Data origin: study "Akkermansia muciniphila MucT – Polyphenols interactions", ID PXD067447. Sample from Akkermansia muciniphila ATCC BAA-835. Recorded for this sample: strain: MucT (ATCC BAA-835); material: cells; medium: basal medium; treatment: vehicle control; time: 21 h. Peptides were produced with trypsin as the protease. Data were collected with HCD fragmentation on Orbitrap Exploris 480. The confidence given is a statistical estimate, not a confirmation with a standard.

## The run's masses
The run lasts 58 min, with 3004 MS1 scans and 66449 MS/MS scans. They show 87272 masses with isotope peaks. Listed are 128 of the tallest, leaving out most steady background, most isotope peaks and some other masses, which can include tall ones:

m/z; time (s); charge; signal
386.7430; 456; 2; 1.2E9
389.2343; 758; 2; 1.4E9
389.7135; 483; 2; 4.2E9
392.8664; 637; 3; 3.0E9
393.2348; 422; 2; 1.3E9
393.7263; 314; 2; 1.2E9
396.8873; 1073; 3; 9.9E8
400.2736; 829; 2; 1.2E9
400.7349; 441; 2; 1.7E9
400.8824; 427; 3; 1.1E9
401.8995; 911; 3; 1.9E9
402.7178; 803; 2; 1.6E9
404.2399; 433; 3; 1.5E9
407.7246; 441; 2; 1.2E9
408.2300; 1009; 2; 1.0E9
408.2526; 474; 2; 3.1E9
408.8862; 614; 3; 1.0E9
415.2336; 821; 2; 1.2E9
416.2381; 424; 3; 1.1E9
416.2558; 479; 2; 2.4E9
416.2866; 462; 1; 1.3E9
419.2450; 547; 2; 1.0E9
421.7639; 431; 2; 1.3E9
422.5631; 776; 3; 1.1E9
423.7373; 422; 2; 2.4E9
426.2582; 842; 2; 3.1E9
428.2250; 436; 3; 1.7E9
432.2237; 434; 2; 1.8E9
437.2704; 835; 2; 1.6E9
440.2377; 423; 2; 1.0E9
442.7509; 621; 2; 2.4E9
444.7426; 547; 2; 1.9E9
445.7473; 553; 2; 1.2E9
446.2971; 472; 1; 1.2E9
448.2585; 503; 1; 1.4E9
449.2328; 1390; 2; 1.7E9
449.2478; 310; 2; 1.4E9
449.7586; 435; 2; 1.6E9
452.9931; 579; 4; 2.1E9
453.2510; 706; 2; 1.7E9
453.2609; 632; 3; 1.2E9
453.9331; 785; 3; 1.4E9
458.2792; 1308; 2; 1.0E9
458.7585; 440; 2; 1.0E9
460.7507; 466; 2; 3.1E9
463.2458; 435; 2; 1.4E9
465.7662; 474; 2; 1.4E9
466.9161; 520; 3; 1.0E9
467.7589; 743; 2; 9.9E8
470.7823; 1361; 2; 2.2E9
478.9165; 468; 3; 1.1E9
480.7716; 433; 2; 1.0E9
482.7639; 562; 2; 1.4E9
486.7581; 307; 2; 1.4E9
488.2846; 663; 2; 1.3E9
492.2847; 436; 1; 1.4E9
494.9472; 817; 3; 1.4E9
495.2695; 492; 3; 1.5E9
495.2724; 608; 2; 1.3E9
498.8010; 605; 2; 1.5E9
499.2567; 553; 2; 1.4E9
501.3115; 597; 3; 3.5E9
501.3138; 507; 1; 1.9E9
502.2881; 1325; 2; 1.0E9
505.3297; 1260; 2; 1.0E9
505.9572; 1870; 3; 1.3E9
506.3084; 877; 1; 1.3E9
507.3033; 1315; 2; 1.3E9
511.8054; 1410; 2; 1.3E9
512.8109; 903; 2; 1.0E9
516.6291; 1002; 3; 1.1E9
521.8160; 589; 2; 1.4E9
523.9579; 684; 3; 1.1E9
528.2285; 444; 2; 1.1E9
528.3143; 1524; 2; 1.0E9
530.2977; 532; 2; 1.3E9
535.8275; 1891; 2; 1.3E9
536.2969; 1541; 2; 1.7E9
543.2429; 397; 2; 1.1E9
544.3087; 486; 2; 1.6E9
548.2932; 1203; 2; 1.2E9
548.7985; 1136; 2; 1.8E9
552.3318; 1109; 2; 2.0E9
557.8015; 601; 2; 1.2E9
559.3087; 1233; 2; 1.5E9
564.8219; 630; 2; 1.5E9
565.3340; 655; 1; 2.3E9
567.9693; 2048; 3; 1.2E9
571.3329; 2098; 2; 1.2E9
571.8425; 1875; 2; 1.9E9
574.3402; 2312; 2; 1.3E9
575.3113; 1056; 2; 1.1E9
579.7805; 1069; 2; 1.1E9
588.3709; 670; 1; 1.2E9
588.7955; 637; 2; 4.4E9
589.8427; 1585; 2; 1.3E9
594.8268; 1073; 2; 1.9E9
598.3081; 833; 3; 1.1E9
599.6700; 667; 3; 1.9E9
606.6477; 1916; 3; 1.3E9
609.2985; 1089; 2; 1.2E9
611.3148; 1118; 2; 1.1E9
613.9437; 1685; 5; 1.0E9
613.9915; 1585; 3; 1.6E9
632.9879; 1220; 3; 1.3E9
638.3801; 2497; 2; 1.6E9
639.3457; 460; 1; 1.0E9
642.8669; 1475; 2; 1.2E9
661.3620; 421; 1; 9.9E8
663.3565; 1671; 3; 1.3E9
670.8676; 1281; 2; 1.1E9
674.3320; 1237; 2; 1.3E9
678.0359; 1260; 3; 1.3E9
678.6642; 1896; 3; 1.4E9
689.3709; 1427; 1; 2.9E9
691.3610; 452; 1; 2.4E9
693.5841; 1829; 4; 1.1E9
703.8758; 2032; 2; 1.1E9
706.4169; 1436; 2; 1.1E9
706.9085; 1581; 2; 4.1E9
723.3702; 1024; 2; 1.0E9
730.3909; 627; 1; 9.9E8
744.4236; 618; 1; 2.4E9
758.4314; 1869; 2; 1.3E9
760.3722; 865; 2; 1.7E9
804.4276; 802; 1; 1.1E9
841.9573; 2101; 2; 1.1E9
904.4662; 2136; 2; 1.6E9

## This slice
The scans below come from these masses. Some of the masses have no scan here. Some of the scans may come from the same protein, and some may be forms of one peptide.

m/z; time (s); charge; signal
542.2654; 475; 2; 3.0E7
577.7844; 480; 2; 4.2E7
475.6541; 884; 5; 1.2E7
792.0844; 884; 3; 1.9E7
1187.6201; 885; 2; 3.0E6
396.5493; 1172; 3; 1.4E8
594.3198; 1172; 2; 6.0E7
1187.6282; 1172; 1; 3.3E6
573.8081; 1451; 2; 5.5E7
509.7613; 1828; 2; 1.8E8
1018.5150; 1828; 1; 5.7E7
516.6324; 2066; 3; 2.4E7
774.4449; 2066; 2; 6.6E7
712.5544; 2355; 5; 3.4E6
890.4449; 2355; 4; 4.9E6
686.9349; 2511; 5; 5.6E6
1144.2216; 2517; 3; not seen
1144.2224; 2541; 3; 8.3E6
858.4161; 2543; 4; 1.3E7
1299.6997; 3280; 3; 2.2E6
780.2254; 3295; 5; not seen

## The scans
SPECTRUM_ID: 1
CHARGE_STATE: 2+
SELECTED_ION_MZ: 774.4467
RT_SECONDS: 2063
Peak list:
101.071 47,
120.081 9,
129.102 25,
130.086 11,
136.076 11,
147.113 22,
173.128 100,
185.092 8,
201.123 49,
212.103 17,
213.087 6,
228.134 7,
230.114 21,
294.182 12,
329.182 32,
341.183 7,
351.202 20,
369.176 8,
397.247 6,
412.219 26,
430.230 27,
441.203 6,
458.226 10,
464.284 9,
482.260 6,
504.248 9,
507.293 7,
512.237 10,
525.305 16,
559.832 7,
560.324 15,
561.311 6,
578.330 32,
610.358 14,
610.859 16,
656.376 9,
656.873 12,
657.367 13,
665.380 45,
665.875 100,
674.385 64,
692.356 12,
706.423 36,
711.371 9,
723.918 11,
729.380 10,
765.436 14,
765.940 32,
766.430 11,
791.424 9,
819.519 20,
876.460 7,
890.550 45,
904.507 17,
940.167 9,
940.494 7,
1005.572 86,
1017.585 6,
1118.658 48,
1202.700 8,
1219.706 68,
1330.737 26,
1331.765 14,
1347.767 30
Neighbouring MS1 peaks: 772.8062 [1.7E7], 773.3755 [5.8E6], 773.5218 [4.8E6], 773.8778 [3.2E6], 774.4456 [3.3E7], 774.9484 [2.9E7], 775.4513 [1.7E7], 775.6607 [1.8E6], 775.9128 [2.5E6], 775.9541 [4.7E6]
Assignments: 147.11 y1 +K | 294.18 y2 +F | 351.20 y3 +G | 464.28 y4 +L | 578.33 y5 +N | 706.42 y6 +K | 819.52 y7 +L | 890.55 y8 +A | 1005.57 y9 +D | 1118.66 y10 +L | 559.83 y10++ | 1219.71 y11 +T | 610.36 y11++ | 1347.77 y12 +Q | 674.39 y12++ | 723.92 y13++ +V | 201.12 b2 +TV | 329.18 b3 +Q | 430.23 b4 +T | 729.38 b7 +LDA | 129.10 y1-H2O | 130.09 y1-NH3 | 561.31 y5-NH3 | 1330.74 y12-NH3 | 665.38 y12-H2O++ | 665.88 y12-NH3++ | 412.22 b4-H2O | 525.31 b5-H2O | 711.37 b7-H2O | 173.13 a2 | 765.44 p-H2O++ | 765.94 p-NH3++ | 212.10 int QT-H2O | 228.13 int VQ | 230.11 int QT | 458.23 int QTLD | 101.07 imm Q | 120.08 imm F | 610.86 y11++ isotope
Top candidate: TVQTLDALKNLGFK
Probability correct: 99%

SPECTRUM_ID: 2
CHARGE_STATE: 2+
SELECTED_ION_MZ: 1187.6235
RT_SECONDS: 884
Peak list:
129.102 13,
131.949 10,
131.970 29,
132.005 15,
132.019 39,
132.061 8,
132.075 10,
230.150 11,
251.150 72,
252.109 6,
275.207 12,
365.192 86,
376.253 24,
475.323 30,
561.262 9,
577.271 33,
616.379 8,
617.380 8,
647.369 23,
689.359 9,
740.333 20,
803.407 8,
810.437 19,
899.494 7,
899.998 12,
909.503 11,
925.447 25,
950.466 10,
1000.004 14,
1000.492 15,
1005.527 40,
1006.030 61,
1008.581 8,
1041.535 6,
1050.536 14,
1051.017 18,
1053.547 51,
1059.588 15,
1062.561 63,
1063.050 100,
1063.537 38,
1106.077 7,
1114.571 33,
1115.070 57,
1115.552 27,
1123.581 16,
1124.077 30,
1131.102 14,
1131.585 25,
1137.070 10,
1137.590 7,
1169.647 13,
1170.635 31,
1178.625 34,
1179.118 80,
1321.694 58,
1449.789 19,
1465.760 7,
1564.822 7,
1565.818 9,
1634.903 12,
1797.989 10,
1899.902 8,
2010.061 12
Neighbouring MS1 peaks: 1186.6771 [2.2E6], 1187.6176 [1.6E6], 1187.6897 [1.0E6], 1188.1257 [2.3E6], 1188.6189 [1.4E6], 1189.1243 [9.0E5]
Assignments: 275.21 y2 +KK | 376.25 y3 +T | 475.32 y4 +V | 647.37 y6 +GD | 810.44 y7 +Y | 909.50 y8 +V | 1008.58 y9 +V | 1321.69 y12 +PSE | 1449.79 y13 +K | 1634.90 y15 +GK | 1797.99 y16 +Y | 899.49 y16++ | 2010.06 y18 +PD | 1005.53 y18++ | 1062.56 y19++ +N | 1131.10 y20++ +H | 251.15 b2 +LH | 365.19 b3 +N | 577.27 b5 +PD | 740.33 b6 +Y | 925.45 b8 +GK | 1053.55 b9 +K | 1465.76 b13 | 1564.82 b14 +V | 1899.90 b17 +YGD | 950.47 b17++ | 1000.00 b18++ +V | 1050.54 b19++ +T | 1114.57 b20++ +K | 129.10 y1-H2O | 1041.54 b19-H2O++ | 1106.08 b20-NH3++ | 1178.63 p-H2O++ | 1179.12 p-NH3++ | 230.15 int TK | 252.11 int HN | 561.26 int PDYGK | 689.36 int PDYGKK | 900.00 y16++ isotope | 1006.03 y18++ isotope | 1115.07 b20++ isotope | 1565.82 b14 isotope
Top candidate: LHNPDYGKKPSEVVYGDVTKK
Probability correct: 99%

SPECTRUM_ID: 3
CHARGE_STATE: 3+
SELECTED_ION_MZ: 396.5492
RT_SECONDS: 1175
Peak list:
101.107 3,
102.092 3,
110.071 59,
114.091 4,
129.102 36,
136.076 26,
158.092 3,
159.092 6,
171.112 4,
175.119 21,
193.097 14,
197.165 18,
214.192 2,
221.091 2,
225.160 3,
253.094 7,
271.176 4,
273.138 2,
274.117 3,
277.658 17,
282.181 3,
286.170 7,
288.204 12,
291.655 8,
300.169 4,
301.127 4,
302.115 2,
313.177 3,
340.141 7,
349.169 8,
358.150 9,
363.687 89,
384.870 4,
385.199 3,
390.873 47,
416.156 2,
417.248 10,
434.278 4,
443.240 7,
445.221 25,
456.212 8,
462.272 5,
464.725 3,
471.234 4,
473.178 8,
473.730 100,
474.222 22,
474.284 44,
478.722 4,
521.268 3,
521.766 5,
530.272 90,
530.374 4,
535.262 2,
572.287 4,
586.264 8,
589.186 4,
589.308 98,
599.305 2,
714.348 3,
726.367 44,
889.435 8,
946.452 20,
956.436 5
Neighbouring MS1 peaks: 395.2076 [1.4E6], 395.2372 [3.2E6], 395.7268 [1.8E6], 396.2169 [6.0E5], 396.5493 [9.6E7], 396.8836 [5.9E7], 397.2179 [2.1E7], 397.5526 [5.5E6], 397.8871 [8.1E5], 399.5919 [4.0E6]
Assignments: 175.12 y1 +R | 288.20 y2 +I | 474.28 y3 +W | 589.31 y4 +D | 726.37 y5 +H | 363.69 y5++ | 889.44 y6 +Y | 445.22 y6++ | 946.45 y7 +G | 473.73 y7++ | 530.27 y8++ +I | 462.27 b4 | 300.17 b5++ +H | 158.09 y1-NH3 | 271.18 y2-NH3 | 572.29 y4-NH3 | 464.73 y7-H2O++ | 521.27 y8-H2O++ | 225.16 b2-NH3 | 282.18 b3-NH3 | 291.66 b5-NH3++ | 349.17 b6-NH3++ | 101.11 a1 | 214.19 a2 | 434.28 a4 | 390.87 p-NH3+++ | 171.11 int IG | 193.10 int GY-CO | 221.09 int GY | 253.09 int HD | 274.12 int DW-CO | 301.13 int YH | 302.12 int DW | 358.15 int GYH | 416.16 int YHD | 471.23 int IGYH | 473.18 int GYHD | 110.07 imm H | 136.08 imm Y | 159.09 imm W
Top candidate: KIGYHDWIR
Probability correct: 99%

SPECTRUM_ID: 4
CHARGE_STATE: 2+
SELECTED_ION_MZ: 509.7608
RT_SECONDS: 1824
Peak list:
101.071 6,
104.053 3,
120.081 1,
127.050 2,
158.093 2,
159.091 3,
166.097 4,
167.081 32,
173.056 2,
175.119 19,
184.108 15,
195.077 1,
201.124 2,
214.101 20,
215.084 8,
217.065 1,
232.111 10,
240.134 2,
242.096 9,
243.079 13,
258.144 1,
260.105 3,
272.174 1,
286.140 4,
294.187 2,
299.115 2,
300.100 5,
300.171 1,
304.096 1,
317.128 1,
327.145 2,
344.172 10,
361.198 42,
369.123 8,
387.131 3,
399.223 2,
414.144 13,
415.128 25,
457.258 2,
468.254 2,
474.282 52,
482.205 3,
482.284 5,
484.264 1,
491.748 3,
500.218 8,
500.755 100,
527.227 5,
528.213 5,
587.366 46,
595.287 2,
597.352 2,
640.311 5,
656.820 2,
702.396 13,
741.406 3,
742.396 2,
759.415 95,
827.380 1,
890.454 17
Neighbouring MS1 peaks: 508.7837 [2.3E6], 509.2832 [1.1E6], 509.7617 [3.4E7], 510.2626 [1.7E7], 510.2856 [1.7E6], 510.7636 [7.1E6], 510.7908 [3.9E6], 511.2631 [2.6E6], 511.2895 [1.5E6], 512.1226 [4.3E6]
Assignments: 175.12 y1 +R | 361.20 y2 +W | 474.28 y3 +I | 587.37 y4 +I | 294.19 y4++ | 702.40 y5 +D | 759.42 y6 +G | 890.45 y7 +M | 260.11 b2 +QM | 317.13 b3 +G | 158.09 y1-NH3 | 344.17 y2-NH3 | 457.26 y3-NH3 | 741.41 y6-H2O | 242.10 b2-H2O | 243.08 b2-NH3 | 299.12 b3-H2O | 300.10 b3-NH3 | 414.14 b4-H2O | 415.13 b4-NH3 | 527.23 b5-H2O | 528.21 b5-NH3 | 640.31 b6-H2O | 827.38 b7-NH3 | 101.07 a1 | 232.11 a2 | 500.76 p-H2O++ | 173.06 int GD | 272.17 int IW-CO | 286.14 int GDI | 300.17 int IW | 304.10 int MGD | 399.22 int GDII | 104.05 imm M | 159.09 imm W
Top candidate: QMGDIIWR
Probability correct: 99%

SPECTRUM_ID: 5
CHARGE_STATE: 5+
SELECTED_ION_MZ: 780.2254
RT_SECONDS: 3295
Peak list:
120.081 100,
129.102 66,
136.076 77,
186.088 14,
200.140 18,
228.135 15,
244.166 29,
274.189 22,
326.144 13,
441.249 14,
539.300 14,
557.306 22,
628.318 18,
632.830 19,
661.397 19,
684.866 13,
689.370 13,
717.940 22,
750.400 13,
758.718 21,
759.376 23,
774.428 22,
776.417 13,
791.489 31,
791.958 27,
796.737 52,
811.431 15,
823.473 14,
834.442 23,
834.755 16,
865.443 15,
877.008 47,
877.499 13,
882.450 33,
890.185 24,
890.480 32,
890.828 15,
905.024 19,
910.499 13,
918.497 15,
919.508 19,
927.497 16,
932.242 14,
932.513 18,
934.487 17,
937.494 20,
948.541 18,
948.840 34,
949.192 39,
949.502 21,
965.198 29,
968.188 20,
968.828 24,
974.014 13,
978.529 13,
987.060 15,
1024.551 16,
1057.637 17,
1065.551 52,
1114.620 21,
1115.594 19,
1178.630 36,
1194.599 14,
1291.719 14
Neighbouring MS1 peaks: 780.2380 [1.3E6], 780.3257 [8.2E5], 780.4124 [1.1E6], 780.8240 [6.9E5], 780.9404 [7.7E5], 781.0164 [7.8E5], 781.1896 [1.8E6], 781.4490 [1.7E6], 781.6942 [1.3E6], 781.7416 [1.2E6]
Assignments: 774.43 y6 | 937.49 y7 +Y | 1065.55 y9 +GA | 1178.63 y10 +L | 1291.72 y11 +I | 974.01 y17++ | 1114.62 y20++ +PIA | 968.19 y27+++ | 557.31 b5 | 882.45 b8 +PNN | 539.30 b5-H2O | 750.40 b7-H2O | 326.14 int PNN | 441.25 int PASGK | 120.08 imm F | 136.08 imm Y
Top candidate: QLMLAPNNIFSPASGKPIATPTQDIILGAYFLTHTR
Probability correct: 90%

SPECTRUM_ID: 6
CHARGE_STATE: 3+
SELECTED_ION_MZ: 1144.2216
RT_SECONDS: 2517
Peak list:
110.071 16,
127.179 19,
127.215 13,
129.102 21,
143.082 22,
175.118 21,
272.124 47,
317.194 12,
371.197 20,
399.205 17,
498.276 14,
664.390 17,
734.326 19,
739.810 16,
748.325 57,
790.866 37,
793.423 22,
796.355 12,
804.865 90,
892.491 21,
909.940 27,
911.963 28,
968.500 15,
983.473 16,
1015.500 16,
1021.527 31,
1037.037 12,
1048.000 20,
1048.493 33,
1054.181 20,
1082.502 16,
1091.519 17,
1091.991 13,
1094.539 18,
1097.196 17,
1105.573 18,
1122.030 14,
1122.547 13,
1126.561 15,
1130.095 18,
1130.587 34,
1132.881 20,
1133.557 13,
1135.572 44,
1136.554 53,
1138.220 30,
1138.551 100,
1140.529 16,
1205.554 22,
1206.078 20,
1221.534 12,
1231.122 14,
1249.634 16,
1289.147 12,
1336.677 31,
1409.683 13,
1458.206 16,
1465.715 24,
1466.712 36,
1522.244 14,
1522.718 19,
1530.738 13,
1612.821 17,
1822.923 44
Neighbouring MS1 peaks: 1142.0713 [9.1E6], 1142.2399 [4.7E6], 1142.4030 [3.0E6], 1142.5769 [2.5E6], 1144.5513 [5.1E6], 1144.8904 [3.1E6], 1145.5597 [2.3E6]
Assignments: 175.12 y1 +R | 317.19 y3 +AA | 664.39 y6 +YAI | 793.42 y7 +E | 892.49 y8 +V | 1021.53 y9 +E | 1136.55 y10 +D | 1249.63 y11 +I | 1336.68 y12 +S | 1465.72 y13 +E | 1822.92 y16 +PLF | 911.96 y16++ | 968.50 y17++ +L | 1037.04 y18++ +H | 1105.57 y19++ +H | 1231.12 y21++ +NH | 1409.68 y24++ +NQD | 1466.71 y25++ +N | 1530.74 y26++ +Q | 143.08 b2 +AA | 272.12 b3 +E | 371.20 b4 +V | 1221.53 b11 | 748.33 b13++ +HH | 804.87 b14++ +L | 909.94 b16++ +PL | 983.47 b17++ +F | 1048.00 b18++ +E | 1091.52 b19++ +S | 1205.55 b21++ +ID | 1458.21 y25-NH3++ | 1522.24 y26-NH3++ | 739.81 b13-NH3++ | 796.36 b14-NH3++ | 1082.50 b19-H2O++ | 1138.22 p-H2O+++ | 1138.55 p-NH3+++ | 110.07 imm H | 1048.49 b18++ isotope
Top candidate: AAEVQNNQDNHHHLPLFESIDEVEYAIAAR
Probability correct: 99%

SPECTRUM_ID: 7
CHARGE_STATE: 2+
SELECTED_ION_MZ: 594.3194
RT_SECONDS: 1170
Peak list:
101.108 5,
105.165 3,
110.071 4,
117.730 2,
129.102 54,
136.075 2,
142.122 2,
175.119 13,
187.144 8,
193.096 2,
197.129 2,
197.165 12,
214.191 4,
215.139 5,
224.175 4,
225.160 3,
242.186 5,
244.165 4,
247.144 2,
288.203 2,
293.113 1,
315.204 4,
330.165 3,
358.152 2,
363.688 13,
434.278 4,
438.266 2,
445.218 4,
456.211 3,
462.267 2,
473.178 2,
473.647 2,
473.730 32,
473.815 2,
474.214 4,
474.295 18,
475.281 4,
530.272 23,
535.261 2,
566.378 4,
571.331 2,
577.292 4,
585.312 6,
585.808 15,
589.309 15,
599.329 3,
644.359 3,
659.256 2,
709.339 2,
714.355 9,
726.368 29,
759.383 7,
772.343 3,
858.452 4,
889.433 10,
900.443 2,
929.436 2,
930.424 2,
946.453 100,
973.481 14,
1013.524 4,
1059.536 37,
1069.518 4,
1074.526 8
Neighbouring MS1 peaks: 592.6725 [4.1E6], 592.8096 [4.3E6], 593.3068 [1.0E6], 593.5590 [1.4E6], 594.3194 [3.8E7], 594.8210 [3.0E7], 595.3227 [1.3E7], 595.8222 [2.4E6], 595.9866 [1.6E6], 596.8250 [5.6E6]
The same neutral mass as scan 3, at another charge and at about the same time. Shared peaks include that scan's y4, y5, y5++, y6, y6++, y7, y7++ and y8++.
Assignments: 175.12 y1 +R | 288.20 y2 +I | 589.31 y4 +DW | 726.37 y5 +H | 363.69 y5++ | 889.43 y6 +Y | 445.22 y6++ | 946.45 y7 +G | 473.73 y7++ | 1059.54 y8 +I | 530.27 y8++ | 242.19 b2 +KI | 462.27 b4 +GY | 599.33 b5 +H | 714.36 b6 +D | 900.44 b7 +W | 1013.52 b8 +I | 709.34 y5-NH3 | 224.18 b2-H2O | 225.16 b2-NH3 | 101.11 a1 | 214.19 a2 | 434.28 a4 | 571.33 a5 | 585.31 p-H2O++ | 585.81 p-NH3++ | 358.15 int GYH | 473.18 int GYHD | 110.07 imm H | 136.08 imm Y
Top candidate: KIGYHDWIR
Probability correct: 99%

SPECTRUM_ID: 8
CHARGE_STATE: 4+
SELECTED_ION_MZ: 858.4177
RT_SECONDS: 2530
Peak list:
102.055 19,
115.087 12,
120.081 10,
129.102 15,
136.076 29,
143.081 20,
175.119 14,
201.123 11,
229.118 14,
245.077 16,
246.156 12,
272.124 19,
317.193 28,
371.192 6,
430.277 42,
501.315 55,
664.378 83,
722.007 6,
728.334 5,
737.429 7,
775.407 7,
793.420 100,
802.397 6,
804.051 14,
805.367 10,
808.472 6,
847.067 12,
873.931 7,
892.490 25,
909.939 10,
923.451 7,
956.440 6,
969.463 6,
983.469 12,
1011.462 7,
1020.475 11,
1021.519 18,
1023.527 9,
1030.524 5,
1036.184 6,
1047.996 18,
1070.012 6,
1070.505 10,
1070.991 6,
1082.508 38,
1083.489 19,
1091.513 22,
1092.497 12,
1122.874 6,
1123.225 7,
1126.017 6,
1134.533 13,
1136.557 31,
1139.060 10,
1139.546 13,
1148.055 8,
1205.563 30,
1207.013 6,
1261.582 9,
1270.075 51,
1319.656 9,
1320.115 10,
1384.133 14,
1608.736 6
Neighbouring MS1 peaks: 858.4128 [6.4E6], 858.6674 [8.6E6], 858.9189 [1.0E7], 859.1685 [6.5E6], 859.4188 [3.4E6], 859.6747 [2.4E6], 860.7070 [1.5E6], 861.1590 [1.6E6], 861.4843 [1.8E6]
The same neutral mass as scan 6, in a different charge state and at about the same time. Recurring here: scan 6's b19++, b21++, y1, y3, y6, y7, y8 and y10.
Assignments: 175.12 y1 +R | 246.16 y2 +A | 317.19 y3 +A | 430.28 y4 +I | 501.32 y5 +A | 664.38 y6 +Y | 793.42 y7 +E | 892.49 y8 +V | 1136.56 y10 +DE | 143.08 b2 +AA | 272.12 b3 +E | 371.19 b4 +V | 1608.74 b14 | 909.94 b16++ +PL | 983.47 b17++ +F | 1048.00 b18++ +E | 1091.51 b19++ +S | 1148.06 b20++ +I | 1205.56 b21++ +D | 804.05 b21+++ | 1270.08 b22++ +E | 847.07 b22+++ | 1384.13 b24++ +VE | 775.41 y7-H2O | 1319.66 y12-NH3 | 1082.51 b19-H2O++ | 1139.55 b20-NH3++ | 1261.58 b22-NH3++ | 115.09 a2 | 201.12 int SI | 229.12 int EV | 245.08 int DE | 102.06 imm E | 120.08 imm F | 136.08 imm Y
Top candidate: AAEVQNNQDNHHHLPLFESIDEVEYAIAAR
Probability correct: 99%

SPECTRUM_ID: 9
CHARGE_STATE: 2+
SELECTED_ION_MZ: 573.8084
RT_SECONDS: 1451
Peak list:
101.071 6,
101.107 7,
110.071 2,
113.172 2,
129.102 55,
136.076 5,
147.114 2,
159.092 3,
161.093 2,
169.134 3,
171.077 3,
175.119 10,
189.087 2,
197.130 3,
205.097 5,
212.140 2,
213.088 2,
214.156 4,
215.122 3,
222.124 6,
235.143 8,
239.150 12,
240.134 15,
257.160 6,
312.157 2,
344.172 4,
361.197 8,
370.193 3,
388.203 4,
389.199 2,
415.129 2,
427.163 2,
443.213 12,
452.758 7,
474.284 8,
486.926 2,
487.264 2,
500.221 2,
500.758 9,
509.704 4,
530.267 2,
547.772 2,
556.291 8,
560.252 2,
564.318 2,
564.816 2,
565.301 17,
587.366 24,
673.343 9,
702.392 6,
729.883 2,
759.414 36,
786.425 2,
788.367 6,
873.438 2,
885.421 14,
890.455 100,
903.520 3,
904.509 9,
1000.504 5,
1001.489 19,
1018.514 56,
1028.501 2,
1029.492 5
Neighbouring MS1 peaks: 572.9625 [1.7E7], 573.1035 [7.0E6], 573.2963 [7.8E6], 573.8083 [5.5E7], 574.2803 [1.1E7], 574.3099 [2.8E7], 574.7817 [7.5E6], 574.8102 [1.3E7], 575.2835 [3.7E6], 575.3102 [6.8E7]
Relative to scan 4, this peptide measures about 128.10 Da heavier. Shared peaks include scan 4's y1, y2, y3, y4, y5, y6 and y7. Shifted by that mass: that scan's b2 to 388.20 (b3 here).
Assignments: 175.12 y1 +R | 361.20 y2 +W | 474.28 y3 +I | 587.37 y4 +I | 702.39 y5 +D | 759.41 y6 +G | 890.46 y7 +M | 1018.51 y8 +Q | 257.16 b2 +KQ | 388.20 b3 +M | 560.25 b5 +GD | 673.34 b6 +I | 786.43 b7 +I | 344.17 y2-NH3 | 873.44 y7-NH3 | 1000.50 y8-H2O | 1001.49 y8-NH3 | 500.76 y8-H2O++ | 239.15 b2-H2O | 240.13 b2-NH3 | 370.19 b3-H2O | 101.11 a1 | 565.30 p-NH3++ | 101.07 imm Q | 159.09 imm W
Top candidate: KQMGDIIWR
Probability correct: 99%

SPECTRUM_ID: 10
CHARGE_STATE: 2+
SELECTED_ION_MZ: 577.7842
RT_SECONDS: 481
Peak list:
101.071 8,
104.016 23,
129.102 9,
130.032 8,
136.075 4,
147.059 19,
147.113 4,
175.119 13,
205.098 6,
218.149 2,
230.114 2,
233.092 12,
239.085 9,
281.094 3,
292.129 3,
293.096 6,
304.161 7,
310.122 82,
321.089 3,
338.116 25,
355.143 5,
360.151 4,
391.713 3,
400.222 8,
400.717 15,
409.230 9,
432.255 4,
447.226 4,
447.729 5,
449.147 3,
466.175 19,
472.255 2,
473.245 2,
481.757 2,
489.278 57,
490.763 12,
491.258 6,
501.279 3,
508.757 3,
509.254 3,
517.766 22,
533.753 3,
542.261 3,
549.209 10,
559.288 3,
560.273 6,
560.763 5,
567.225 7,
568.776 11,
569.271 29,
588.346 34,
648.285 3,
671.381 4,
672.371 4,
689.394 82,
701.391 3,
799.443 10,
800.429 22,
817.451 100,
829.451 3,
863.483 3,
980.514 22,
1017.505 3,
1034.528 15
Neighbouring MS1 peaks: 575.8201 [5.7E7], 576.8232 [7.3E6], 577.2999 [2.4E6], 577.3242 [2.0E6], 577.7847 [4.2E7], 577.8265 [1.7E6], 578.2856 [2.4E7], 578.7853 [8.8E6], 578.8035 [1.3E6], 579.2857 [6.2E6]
Assignments: 175.12 y1 +R | 304.16 y2 +E | 432.26 y3 +K | 489.28 y4 +G | 588.35 y5 +V | 689.39 y6 +T | 817.45 y7 +Q | 409.23 y7++ | 980.51 y8 +Y | 490.76 y8++ | 338.12 b2 +C(pam)Y | 466.18 b3 +Q | 567.23 b4 +T | 472.26 y4-NH3 | 671.38 y6-H2O | 672.37 y6-NH3 | 799.44 y7-H2O | 800.43 y7-NH3 | 400.22 y7-H2O++ | 400.72 y7-NH3++ | 481.76 y8-H2O++ | 449.15 b3-NH3 | 549.21 b4-H2O | 648.29 b5-H2O | 147.06 a1 | 310.12 a2 | 568.78 p-H2O++ | 569.27 p-NH3++ | 230.11 int QT | 292.13 int YQ | 101.07 imm Q | 136.08 imm Y
Top candidate: C(pam)YQTVGKER
Probability correct: 90%

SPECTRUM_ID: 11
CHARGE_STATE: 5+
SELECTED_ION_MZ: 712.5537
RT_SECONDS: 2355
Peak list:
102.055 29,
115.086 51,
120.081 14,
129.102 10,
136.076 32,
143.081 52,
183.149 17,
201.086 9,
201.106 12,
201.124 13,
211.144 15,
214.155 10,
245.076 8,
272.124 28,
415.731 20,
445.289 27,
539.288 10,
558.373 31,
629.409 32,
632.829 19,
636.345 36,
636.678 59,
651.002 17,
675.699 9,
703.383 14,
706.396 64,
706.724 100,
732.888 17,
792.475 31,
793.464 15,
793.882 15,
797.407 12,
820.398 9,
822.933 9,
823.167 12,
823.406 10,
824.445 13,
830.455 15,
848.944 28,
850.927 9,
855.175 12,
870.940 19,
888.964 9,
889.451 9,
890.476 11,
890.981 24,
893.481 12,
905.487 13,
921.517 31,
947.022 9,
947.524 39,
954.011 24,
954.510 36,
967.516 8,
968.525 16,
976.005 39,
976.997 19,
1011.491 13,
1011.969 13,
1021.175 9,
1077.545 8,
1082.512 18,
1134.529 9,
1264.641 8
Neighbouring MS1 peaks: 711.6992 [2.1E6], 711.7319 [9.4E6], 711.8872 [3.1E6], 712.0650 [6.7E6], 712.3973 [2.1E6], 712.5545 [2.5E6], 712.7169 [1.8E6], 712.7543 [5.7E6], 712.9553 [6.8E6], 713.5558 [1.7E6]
Compared with scan 6, this peptide measures about 128.09 Da heavier. The peaks in common include scan 6's b2 and b3. Shifted by that mass, divided by the ion's charge: scan 6's y3 to 445.29 (y4 here), y6 to 792.48 (y7 here), y7 to 921.52 (y8 here), y10 to 1264.64 (y11 here), y16++ to 976.01 (y17++ here).
Assignments: 445.29 y4 | 558.37 y5 +I | 629.41 y6 +A | 792.48 y7 +Y | 921.52 y8 +E | 1264.64 y11 +DEV | 632.83 y11++ | 732.89 y13++ +SI | 797.41 y14++ +E | 870.94 y15++ +F | 976.01 y17++ +PL | 651.00 y17+++ | 143.08 b2 +AA | 272.12 b3 +E | 129.10 y1-H2O | 1082.51 b19-H2O++ | 115.09 a2 | 102.06 imm E | 120.08 imm F | 136.08 imm Y
Top candidate: AAEVQNNQDNHHHLPLFESIDEVEYAIAARK
Probability correct: 90%

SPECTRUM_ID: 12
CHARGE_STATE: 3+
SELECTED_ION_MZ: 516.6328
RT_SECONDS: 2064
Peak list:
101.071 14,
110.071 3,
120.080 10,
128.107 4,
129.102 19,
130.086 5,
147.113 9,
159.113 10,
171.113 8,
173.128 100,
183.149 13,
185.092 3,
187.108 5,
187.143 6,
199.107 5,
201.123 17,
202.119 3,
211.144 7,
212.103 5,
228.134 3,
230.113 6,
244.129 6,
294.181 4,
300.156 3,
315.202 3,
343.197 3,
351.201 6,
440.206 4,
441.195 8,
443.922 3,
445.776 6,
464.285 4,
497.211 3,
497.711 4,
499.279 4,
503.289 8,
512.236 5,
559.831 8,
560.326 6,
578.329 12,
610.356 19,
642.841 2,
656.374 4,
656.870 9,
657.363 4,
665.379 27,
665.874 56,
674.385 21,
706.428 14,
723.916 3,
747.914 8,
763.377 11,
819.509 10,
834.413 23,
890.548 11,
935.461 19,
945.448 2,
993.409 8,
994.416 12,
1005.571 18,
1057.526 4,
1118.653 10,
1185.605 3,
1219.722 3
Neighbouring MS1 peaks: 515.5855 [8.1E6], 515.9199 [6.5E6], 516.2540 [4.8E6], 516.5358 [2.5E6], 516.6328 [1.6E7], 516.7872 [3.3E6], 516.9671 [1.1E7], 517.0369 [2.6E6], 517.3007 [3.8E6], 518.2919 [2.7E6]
Same neutral mass as scan 1, in a different charge state and at about the same time. The peaks in common include scan 1's y7, y8, y9, y10, y10++, y11++, y12++ and y13++.
Assignments: 147.11 y1 +K | 294.18 y2 +F | 351.20 y3 +G | 464.29 y4 +L | 578.33 y5 +N | 706.43 y6 +K | 819.51 y7 +L | 890.55 y8 +A | 445.78 y8++ | 1005.57 y9 +D | 503.29 y9++ | 1118.65 y10 +L | 559.83 y10++ | 610.36 y11++ +T | 674.39 y12++ +Q | 723.92 y13++ +V | 201.12 b2 +TV | 129.10 y1-H2O | 130.09 y1-NH3 | 665.38 y12-H2O++ | 665.87 y12-NH3++ | 173.13 a2 | 171.11 int LG | 202.12 int QT-CO | 212.10 int QT-H2O | 228.13 int VQ | 230.11 int QT | 300.16 int LDA | 343.20 int QTL | 101.07 imm Q | 120.08 imm F
Top candidate: TVQTLDALKNLGFK
Probability correct: 99%

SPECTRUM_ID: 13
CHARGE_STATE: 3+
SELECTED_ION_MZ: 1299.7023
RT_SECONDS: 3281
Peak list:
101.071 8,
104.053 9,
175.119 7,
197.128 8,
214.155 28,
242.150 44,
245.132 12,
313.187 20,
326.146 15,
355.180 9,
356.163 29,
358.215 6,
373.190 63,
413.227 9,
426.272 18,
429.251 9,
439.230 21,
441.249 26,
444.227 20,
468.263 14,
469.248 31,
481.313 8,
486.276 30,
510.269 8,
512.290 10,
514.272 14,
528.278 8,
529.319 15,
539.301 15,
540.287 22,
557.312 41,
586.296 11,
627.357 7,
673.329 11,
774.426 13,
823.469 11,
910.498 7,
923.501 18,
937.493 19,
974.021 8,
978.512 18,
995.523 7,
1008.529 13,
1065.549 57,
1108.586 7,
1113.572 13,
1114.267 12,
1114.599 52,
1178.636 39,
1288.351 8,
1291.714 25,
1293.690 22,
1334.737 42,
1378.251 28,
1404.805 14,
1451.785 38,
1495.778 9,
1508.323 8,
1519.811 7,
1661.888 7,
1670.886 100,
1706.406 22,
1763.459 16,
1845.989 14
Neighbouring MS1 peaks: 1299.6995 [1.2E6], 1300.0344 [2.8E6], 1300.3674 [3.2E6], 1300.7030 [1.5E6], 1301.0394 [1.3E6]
Same neutral mass as scan 5, in a different charge state and at about the same time. Shared peaks include that scan's b5, y6, y7, y9, y10, y11, y17++ and y20++.
Assignments: 175.12 y1 +R | 413.23 y3 +HT | 514.27 y4 +T | 627.36 y5 +L | 774.43 y6 +F | 937.49 y7 +Y | 469.25 y7++ | 1008.53 y8 +A | 1065.55 y9 +G | 1178.64 y10 +L | 1291.71 y11 +I | 1404.81 y12 +I | 1519.81 y13 +D | 1845.99 y16 +PTQ | 923.50 y16++ | 974.02 y17++ +T | 1114.60 y20++ +PIA | 1334.74 y25++ | 1378.25 y26++ +S | 1451.79 y27++ +F | 1508.32 y28++ +I | 1670.89 y31++ +PNN | 1706.41 y32++ +A | 242.15 b2 +QL | 373.19 b3 +M | 486.28 b4 +L | 557.31 b5 +A | 995.52 b9 | 1661.89 y31-H2O++ | 355.18 b3-H2O | 356.16 b3-NH3 | 468.26 b4-H2O | 539.30 b5-H2O | 540.29 b5-NH3 | 978.51 b9-NH3 | 101.07 a1 | 214.16 a2 | 529.32 a5 | 1293.69 p-H2O+++ | 245.13 int LM | 326.15 int PNN | 358.22 int LML | 429.25 int LMLA | 439.23 int PNNI | 441.25 int PASGK | 586.30 int PNNIF | 673.33 int PNNIFS | 104.05 imm M
Top candidate: QLMLAPNNIFSPASGKPIATPTQDIILGAYFLTHTR
Probability correct: 99%

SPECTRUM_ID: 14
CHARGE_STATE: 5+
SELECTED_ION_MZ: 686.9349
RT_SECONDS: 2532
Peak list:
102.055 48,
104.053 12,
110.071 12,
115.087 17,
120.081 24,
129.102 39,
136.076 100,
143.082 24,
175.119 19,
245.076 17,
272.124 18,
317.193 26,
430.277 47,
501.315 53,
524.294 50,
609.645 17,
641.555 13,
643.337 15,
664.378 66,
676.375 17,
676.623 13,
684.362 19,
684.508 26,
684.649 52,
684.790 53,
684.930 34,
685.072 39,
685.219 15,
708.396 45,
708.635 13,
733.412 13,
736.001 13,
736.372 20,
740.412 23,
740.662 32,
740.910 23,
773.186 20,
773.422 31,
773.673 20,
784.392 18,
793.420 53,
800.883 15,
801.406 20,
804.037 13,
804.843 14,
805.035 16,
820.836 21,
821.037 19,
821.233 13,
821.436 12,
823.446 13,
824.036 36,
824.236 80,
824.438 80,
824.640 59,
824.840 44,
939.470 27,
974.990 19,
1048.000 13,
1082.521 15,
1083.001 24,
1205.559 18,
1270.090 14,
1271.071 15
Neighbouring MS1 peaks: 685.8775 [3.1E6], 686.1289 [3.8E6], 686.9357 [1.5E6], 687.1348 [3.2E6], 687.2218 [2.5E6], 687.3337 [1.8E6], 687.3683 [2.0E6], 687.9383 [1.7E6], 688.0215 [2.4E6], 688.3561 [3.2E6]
The same neutral mass as scan 8, in a different charge state and at about the same time. Recurring here: that scan's b21+++, b22++, y1, y3, y4, y5, y6 and y7.
Assignments: 175.12 y1 +R | 317.19 y3 +AA | 430.28 y4 +I | 501.32 y5 +A | 664.38 y6 +Y | 793.42 y7 +E | 143.08 b2 +AA | 272.12 b3 +E | 1048.00 b18++ | 1205.56 b21++ +SID | 804.04 b21+++ | 1270.09 b22++ +E | 1083.00 b19-NH3++ | 115.09 a2 | 102.06 imm E | 110.07 imm H | 120.08 imm F | 136.08 imm Y
Top candidate: AAEVQNNQDNHHHLPLFESIDEVEYAIAAR
Probability correct: 90%

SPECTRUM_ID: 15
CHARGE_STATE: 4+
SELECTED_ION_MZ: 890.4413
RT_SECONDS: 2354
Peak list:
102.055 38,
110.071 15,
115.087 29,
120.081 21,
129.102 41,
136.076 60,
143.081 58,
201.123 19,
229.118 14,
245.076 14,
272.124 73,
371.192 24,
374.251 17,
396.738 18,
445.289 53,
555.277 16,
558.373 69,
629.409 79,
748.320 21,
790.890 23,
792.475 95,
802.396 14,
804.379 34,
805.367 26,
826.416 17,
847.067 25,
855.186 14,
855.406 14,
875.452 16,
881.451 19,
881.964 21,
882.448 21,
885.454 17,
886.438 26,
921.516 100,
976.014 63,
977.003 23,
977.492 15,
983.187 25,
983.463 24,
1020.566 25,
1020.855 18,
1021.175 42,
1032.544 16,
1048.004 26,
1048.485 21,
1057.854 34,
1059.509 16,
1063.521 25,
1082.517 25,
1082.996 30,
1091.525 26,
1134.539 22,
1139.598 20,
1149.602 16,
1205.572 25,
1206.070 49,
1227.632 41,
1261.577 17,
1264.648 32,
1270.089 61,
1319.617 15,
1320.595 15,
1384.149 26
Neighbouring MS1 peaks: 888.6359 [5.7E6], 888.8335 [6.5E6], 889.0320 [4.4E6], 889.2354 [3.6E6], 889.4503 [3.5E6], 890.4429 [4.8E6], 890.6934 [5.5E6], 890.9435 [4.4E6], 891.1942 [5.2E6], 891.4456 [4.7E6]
Same neutral mass as scan 11, in a different charge state and at about the same time. The peaks in common include that scan's b3, y4, y5, y6, y7, y8, y11 and y17++.
Assignments: 374.25 y3 +ARK | 445.29 y4 +A | 558.37 y5 +I | 629.41 y6 +A | 792.48 y7 +Y | 396.74 y7++ | 921.52 y8 +E | 1020.57 y9 +V | 1264.65 y11 +DE | 976.01 y17++ | 1032.54 y18++ +L | 1020.86 y26+++ | 1063.52 y27+++ +Q | 143.08 b2 +AA | 272.12 b3 +E | 371.19 b4 +V | 855.41 b8 | 748.32 b13++ | 983.46 b17++ | 1048.00 b18++ +E | 1091.53 b19++ +S | 1205.57 b21++ +ID | 1270.09 b22++ +E | 847.07 b22+++ | 1319.62 b23++ +V | 1384.15 b24++ +E | 129.10 y1-H2O | 1082.52 b19-H2O++ | 1083.00 b19-NH3++ | 1261.58 b22-NH3++ | 115.09 a2 | 201.12 int SI | 229.12 int EV | 245.08 int DE | 102.06 imm E | 110.07 imm H | 120.08 imm F | 136.08 imm Y | 1206.07 b21++ isotope
Top candidate: AAEVQNNQDNHHHLPLFESIDEVEYAIAARK
Probability correct: 99%

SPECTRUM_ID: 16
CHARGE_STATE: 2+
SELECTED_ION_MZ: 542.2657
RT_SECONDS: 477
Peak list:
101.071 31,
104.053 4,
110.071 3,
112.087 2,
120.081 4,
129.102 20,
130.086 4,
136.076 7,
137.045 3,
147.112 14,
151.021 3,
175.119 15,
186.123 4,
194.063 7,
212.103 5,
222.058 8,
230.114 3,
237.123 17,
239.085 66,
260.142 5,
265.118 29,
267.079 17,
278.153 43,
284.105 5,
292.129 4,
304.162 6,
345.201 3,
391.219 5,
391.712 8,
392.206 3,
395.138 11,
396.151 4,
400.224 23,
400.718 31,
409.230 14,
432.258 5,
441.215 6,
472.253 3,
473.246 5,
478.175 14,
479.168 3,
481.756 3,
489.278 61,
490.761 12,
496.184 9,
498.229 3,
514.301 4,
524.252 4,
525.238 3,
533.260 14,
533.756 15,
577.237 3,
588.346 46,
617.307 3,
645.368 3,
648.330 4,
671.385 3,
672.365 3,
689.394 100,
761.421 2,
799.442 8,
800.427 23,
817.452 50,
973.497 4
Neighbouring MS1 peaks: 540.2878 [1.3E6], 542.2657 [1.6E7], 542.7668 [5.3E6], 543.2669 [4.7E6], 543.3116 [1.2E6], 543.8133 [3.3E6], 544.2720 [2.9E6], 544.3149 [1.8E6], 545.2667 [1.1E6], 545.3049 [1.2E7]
Compared with scan 10, the neutral mass is about 71.04 Da lighter. Shared peaks include that scan's y2, y3, y4, y5, y6, y7, y7++ and y8++. Shifted by that mass: that scan's b2 to 267.08, b3 to 395.14, b4 to 496.18.
Assignments: 175.12 y1 +R | 304.16 y2 +E | 432.26 y3 +K | 489.28 y4 +G | 588.35 y5 +V | 689.39 y6 +T | 345.20 y6++ | 817.45 y7 +Q | 409.23 y7++ | 490.76 y8++ +Y | 267.08 b2 +CY | 395.14 b3 +Q | 496.18 b4 +T | 472.25 y4-NH3 | 671.39 y6-H2O | 672.37 y6-NH3 | 799.44 y7-H2O | 800.43 y7-NH3 | 400.22 y7-H2O++ | 400.72 y7-NH3++ | 481.76 y8-H2O++ | 478.18 b4-H2O | 239.09 a2 | 533.26 p-H2O++ | 533.76 p-NH3++ | 186.12 int GK | 212.10 int QT-H2O | 230.11 int QT | 292.13 int YQ | 101.07 imm Q | 112.09 imm R-NH3 | 136.08 imm Y
Top candidate: CYQTVGKER
Probability correct: 99%

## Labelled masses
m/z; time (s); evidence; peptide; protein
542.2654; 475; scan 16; CYQTVGKER; rpoC
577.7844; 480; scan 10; C(pam)YQTVGKER; rpoC
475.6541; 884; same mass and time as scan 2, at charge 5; LHNPDYGKKPSEVVYGDVTKK; rpoC
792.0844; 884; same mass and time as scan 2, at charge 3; LHNPDYGKKPSEVVYGDVTKK; rpoC
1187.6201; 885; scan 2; LHNPDYGKKPSEVVYGDVTKK; rpoC
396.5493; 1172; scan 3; KIGYHDWIR; rpoC
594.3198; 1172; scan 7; KIGYHDWIR; rpoC
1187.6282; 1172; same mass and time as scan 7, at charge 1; KIGYHDWIR; rpoC
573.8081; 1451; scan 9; KQMGDIIWR; rpoC
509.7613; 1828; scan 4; QMGDIIWR; rpoC
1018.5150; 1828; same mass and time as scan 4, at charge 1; QMGDIIWR; rpoC
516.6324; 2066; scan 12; TVQTLDALKNLGFK; rpoC
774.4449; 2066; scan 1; TVQTLDALKNLGFK; rpoC
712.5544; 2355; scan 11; AAEVQNNQDNHHHLPLFESIDEVEYAIAARK; rpoC
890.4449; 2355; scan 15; AAEVQNNQDNHHHLPLFESIDEVEYAIAARK; rpoC
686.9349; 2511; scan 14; AAEVQNNQDNHHHLPLFESIDEVEYAIAAR; rpoC
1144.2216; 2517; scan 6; AAEVQNNQDNHHHLPLFESIDEVEYAIAAR; rpoC
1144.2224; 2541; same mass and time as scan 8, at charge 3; AAEVQNNQDNHHHLPLFESIDEVEYAIAAR; rpoC
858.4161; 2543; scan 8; AAEVQNNQDNHHHLPLFESIDEVEYAIAAR; rpoC
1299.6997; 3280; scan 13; QLMLAPNNIFSPASGKPIATPTQDIILGAYFLTHTR; rpoC
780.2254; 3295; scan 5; QLMLAPNNIFSPASGKPIATPTQDIILGAYFLTHTR; rpoC

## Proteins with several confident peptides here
- Scans 1, 2, 3, 4, 5, 6, 7, 8, 9, 10, 11, 12, 13, 14, 15 and 16: 9 peptides of DNA-directed RNA polymerase subunit beta' (rpoC, B2UQY1). These scans cover residues 486-581 and 610-641 of its 1398 residues.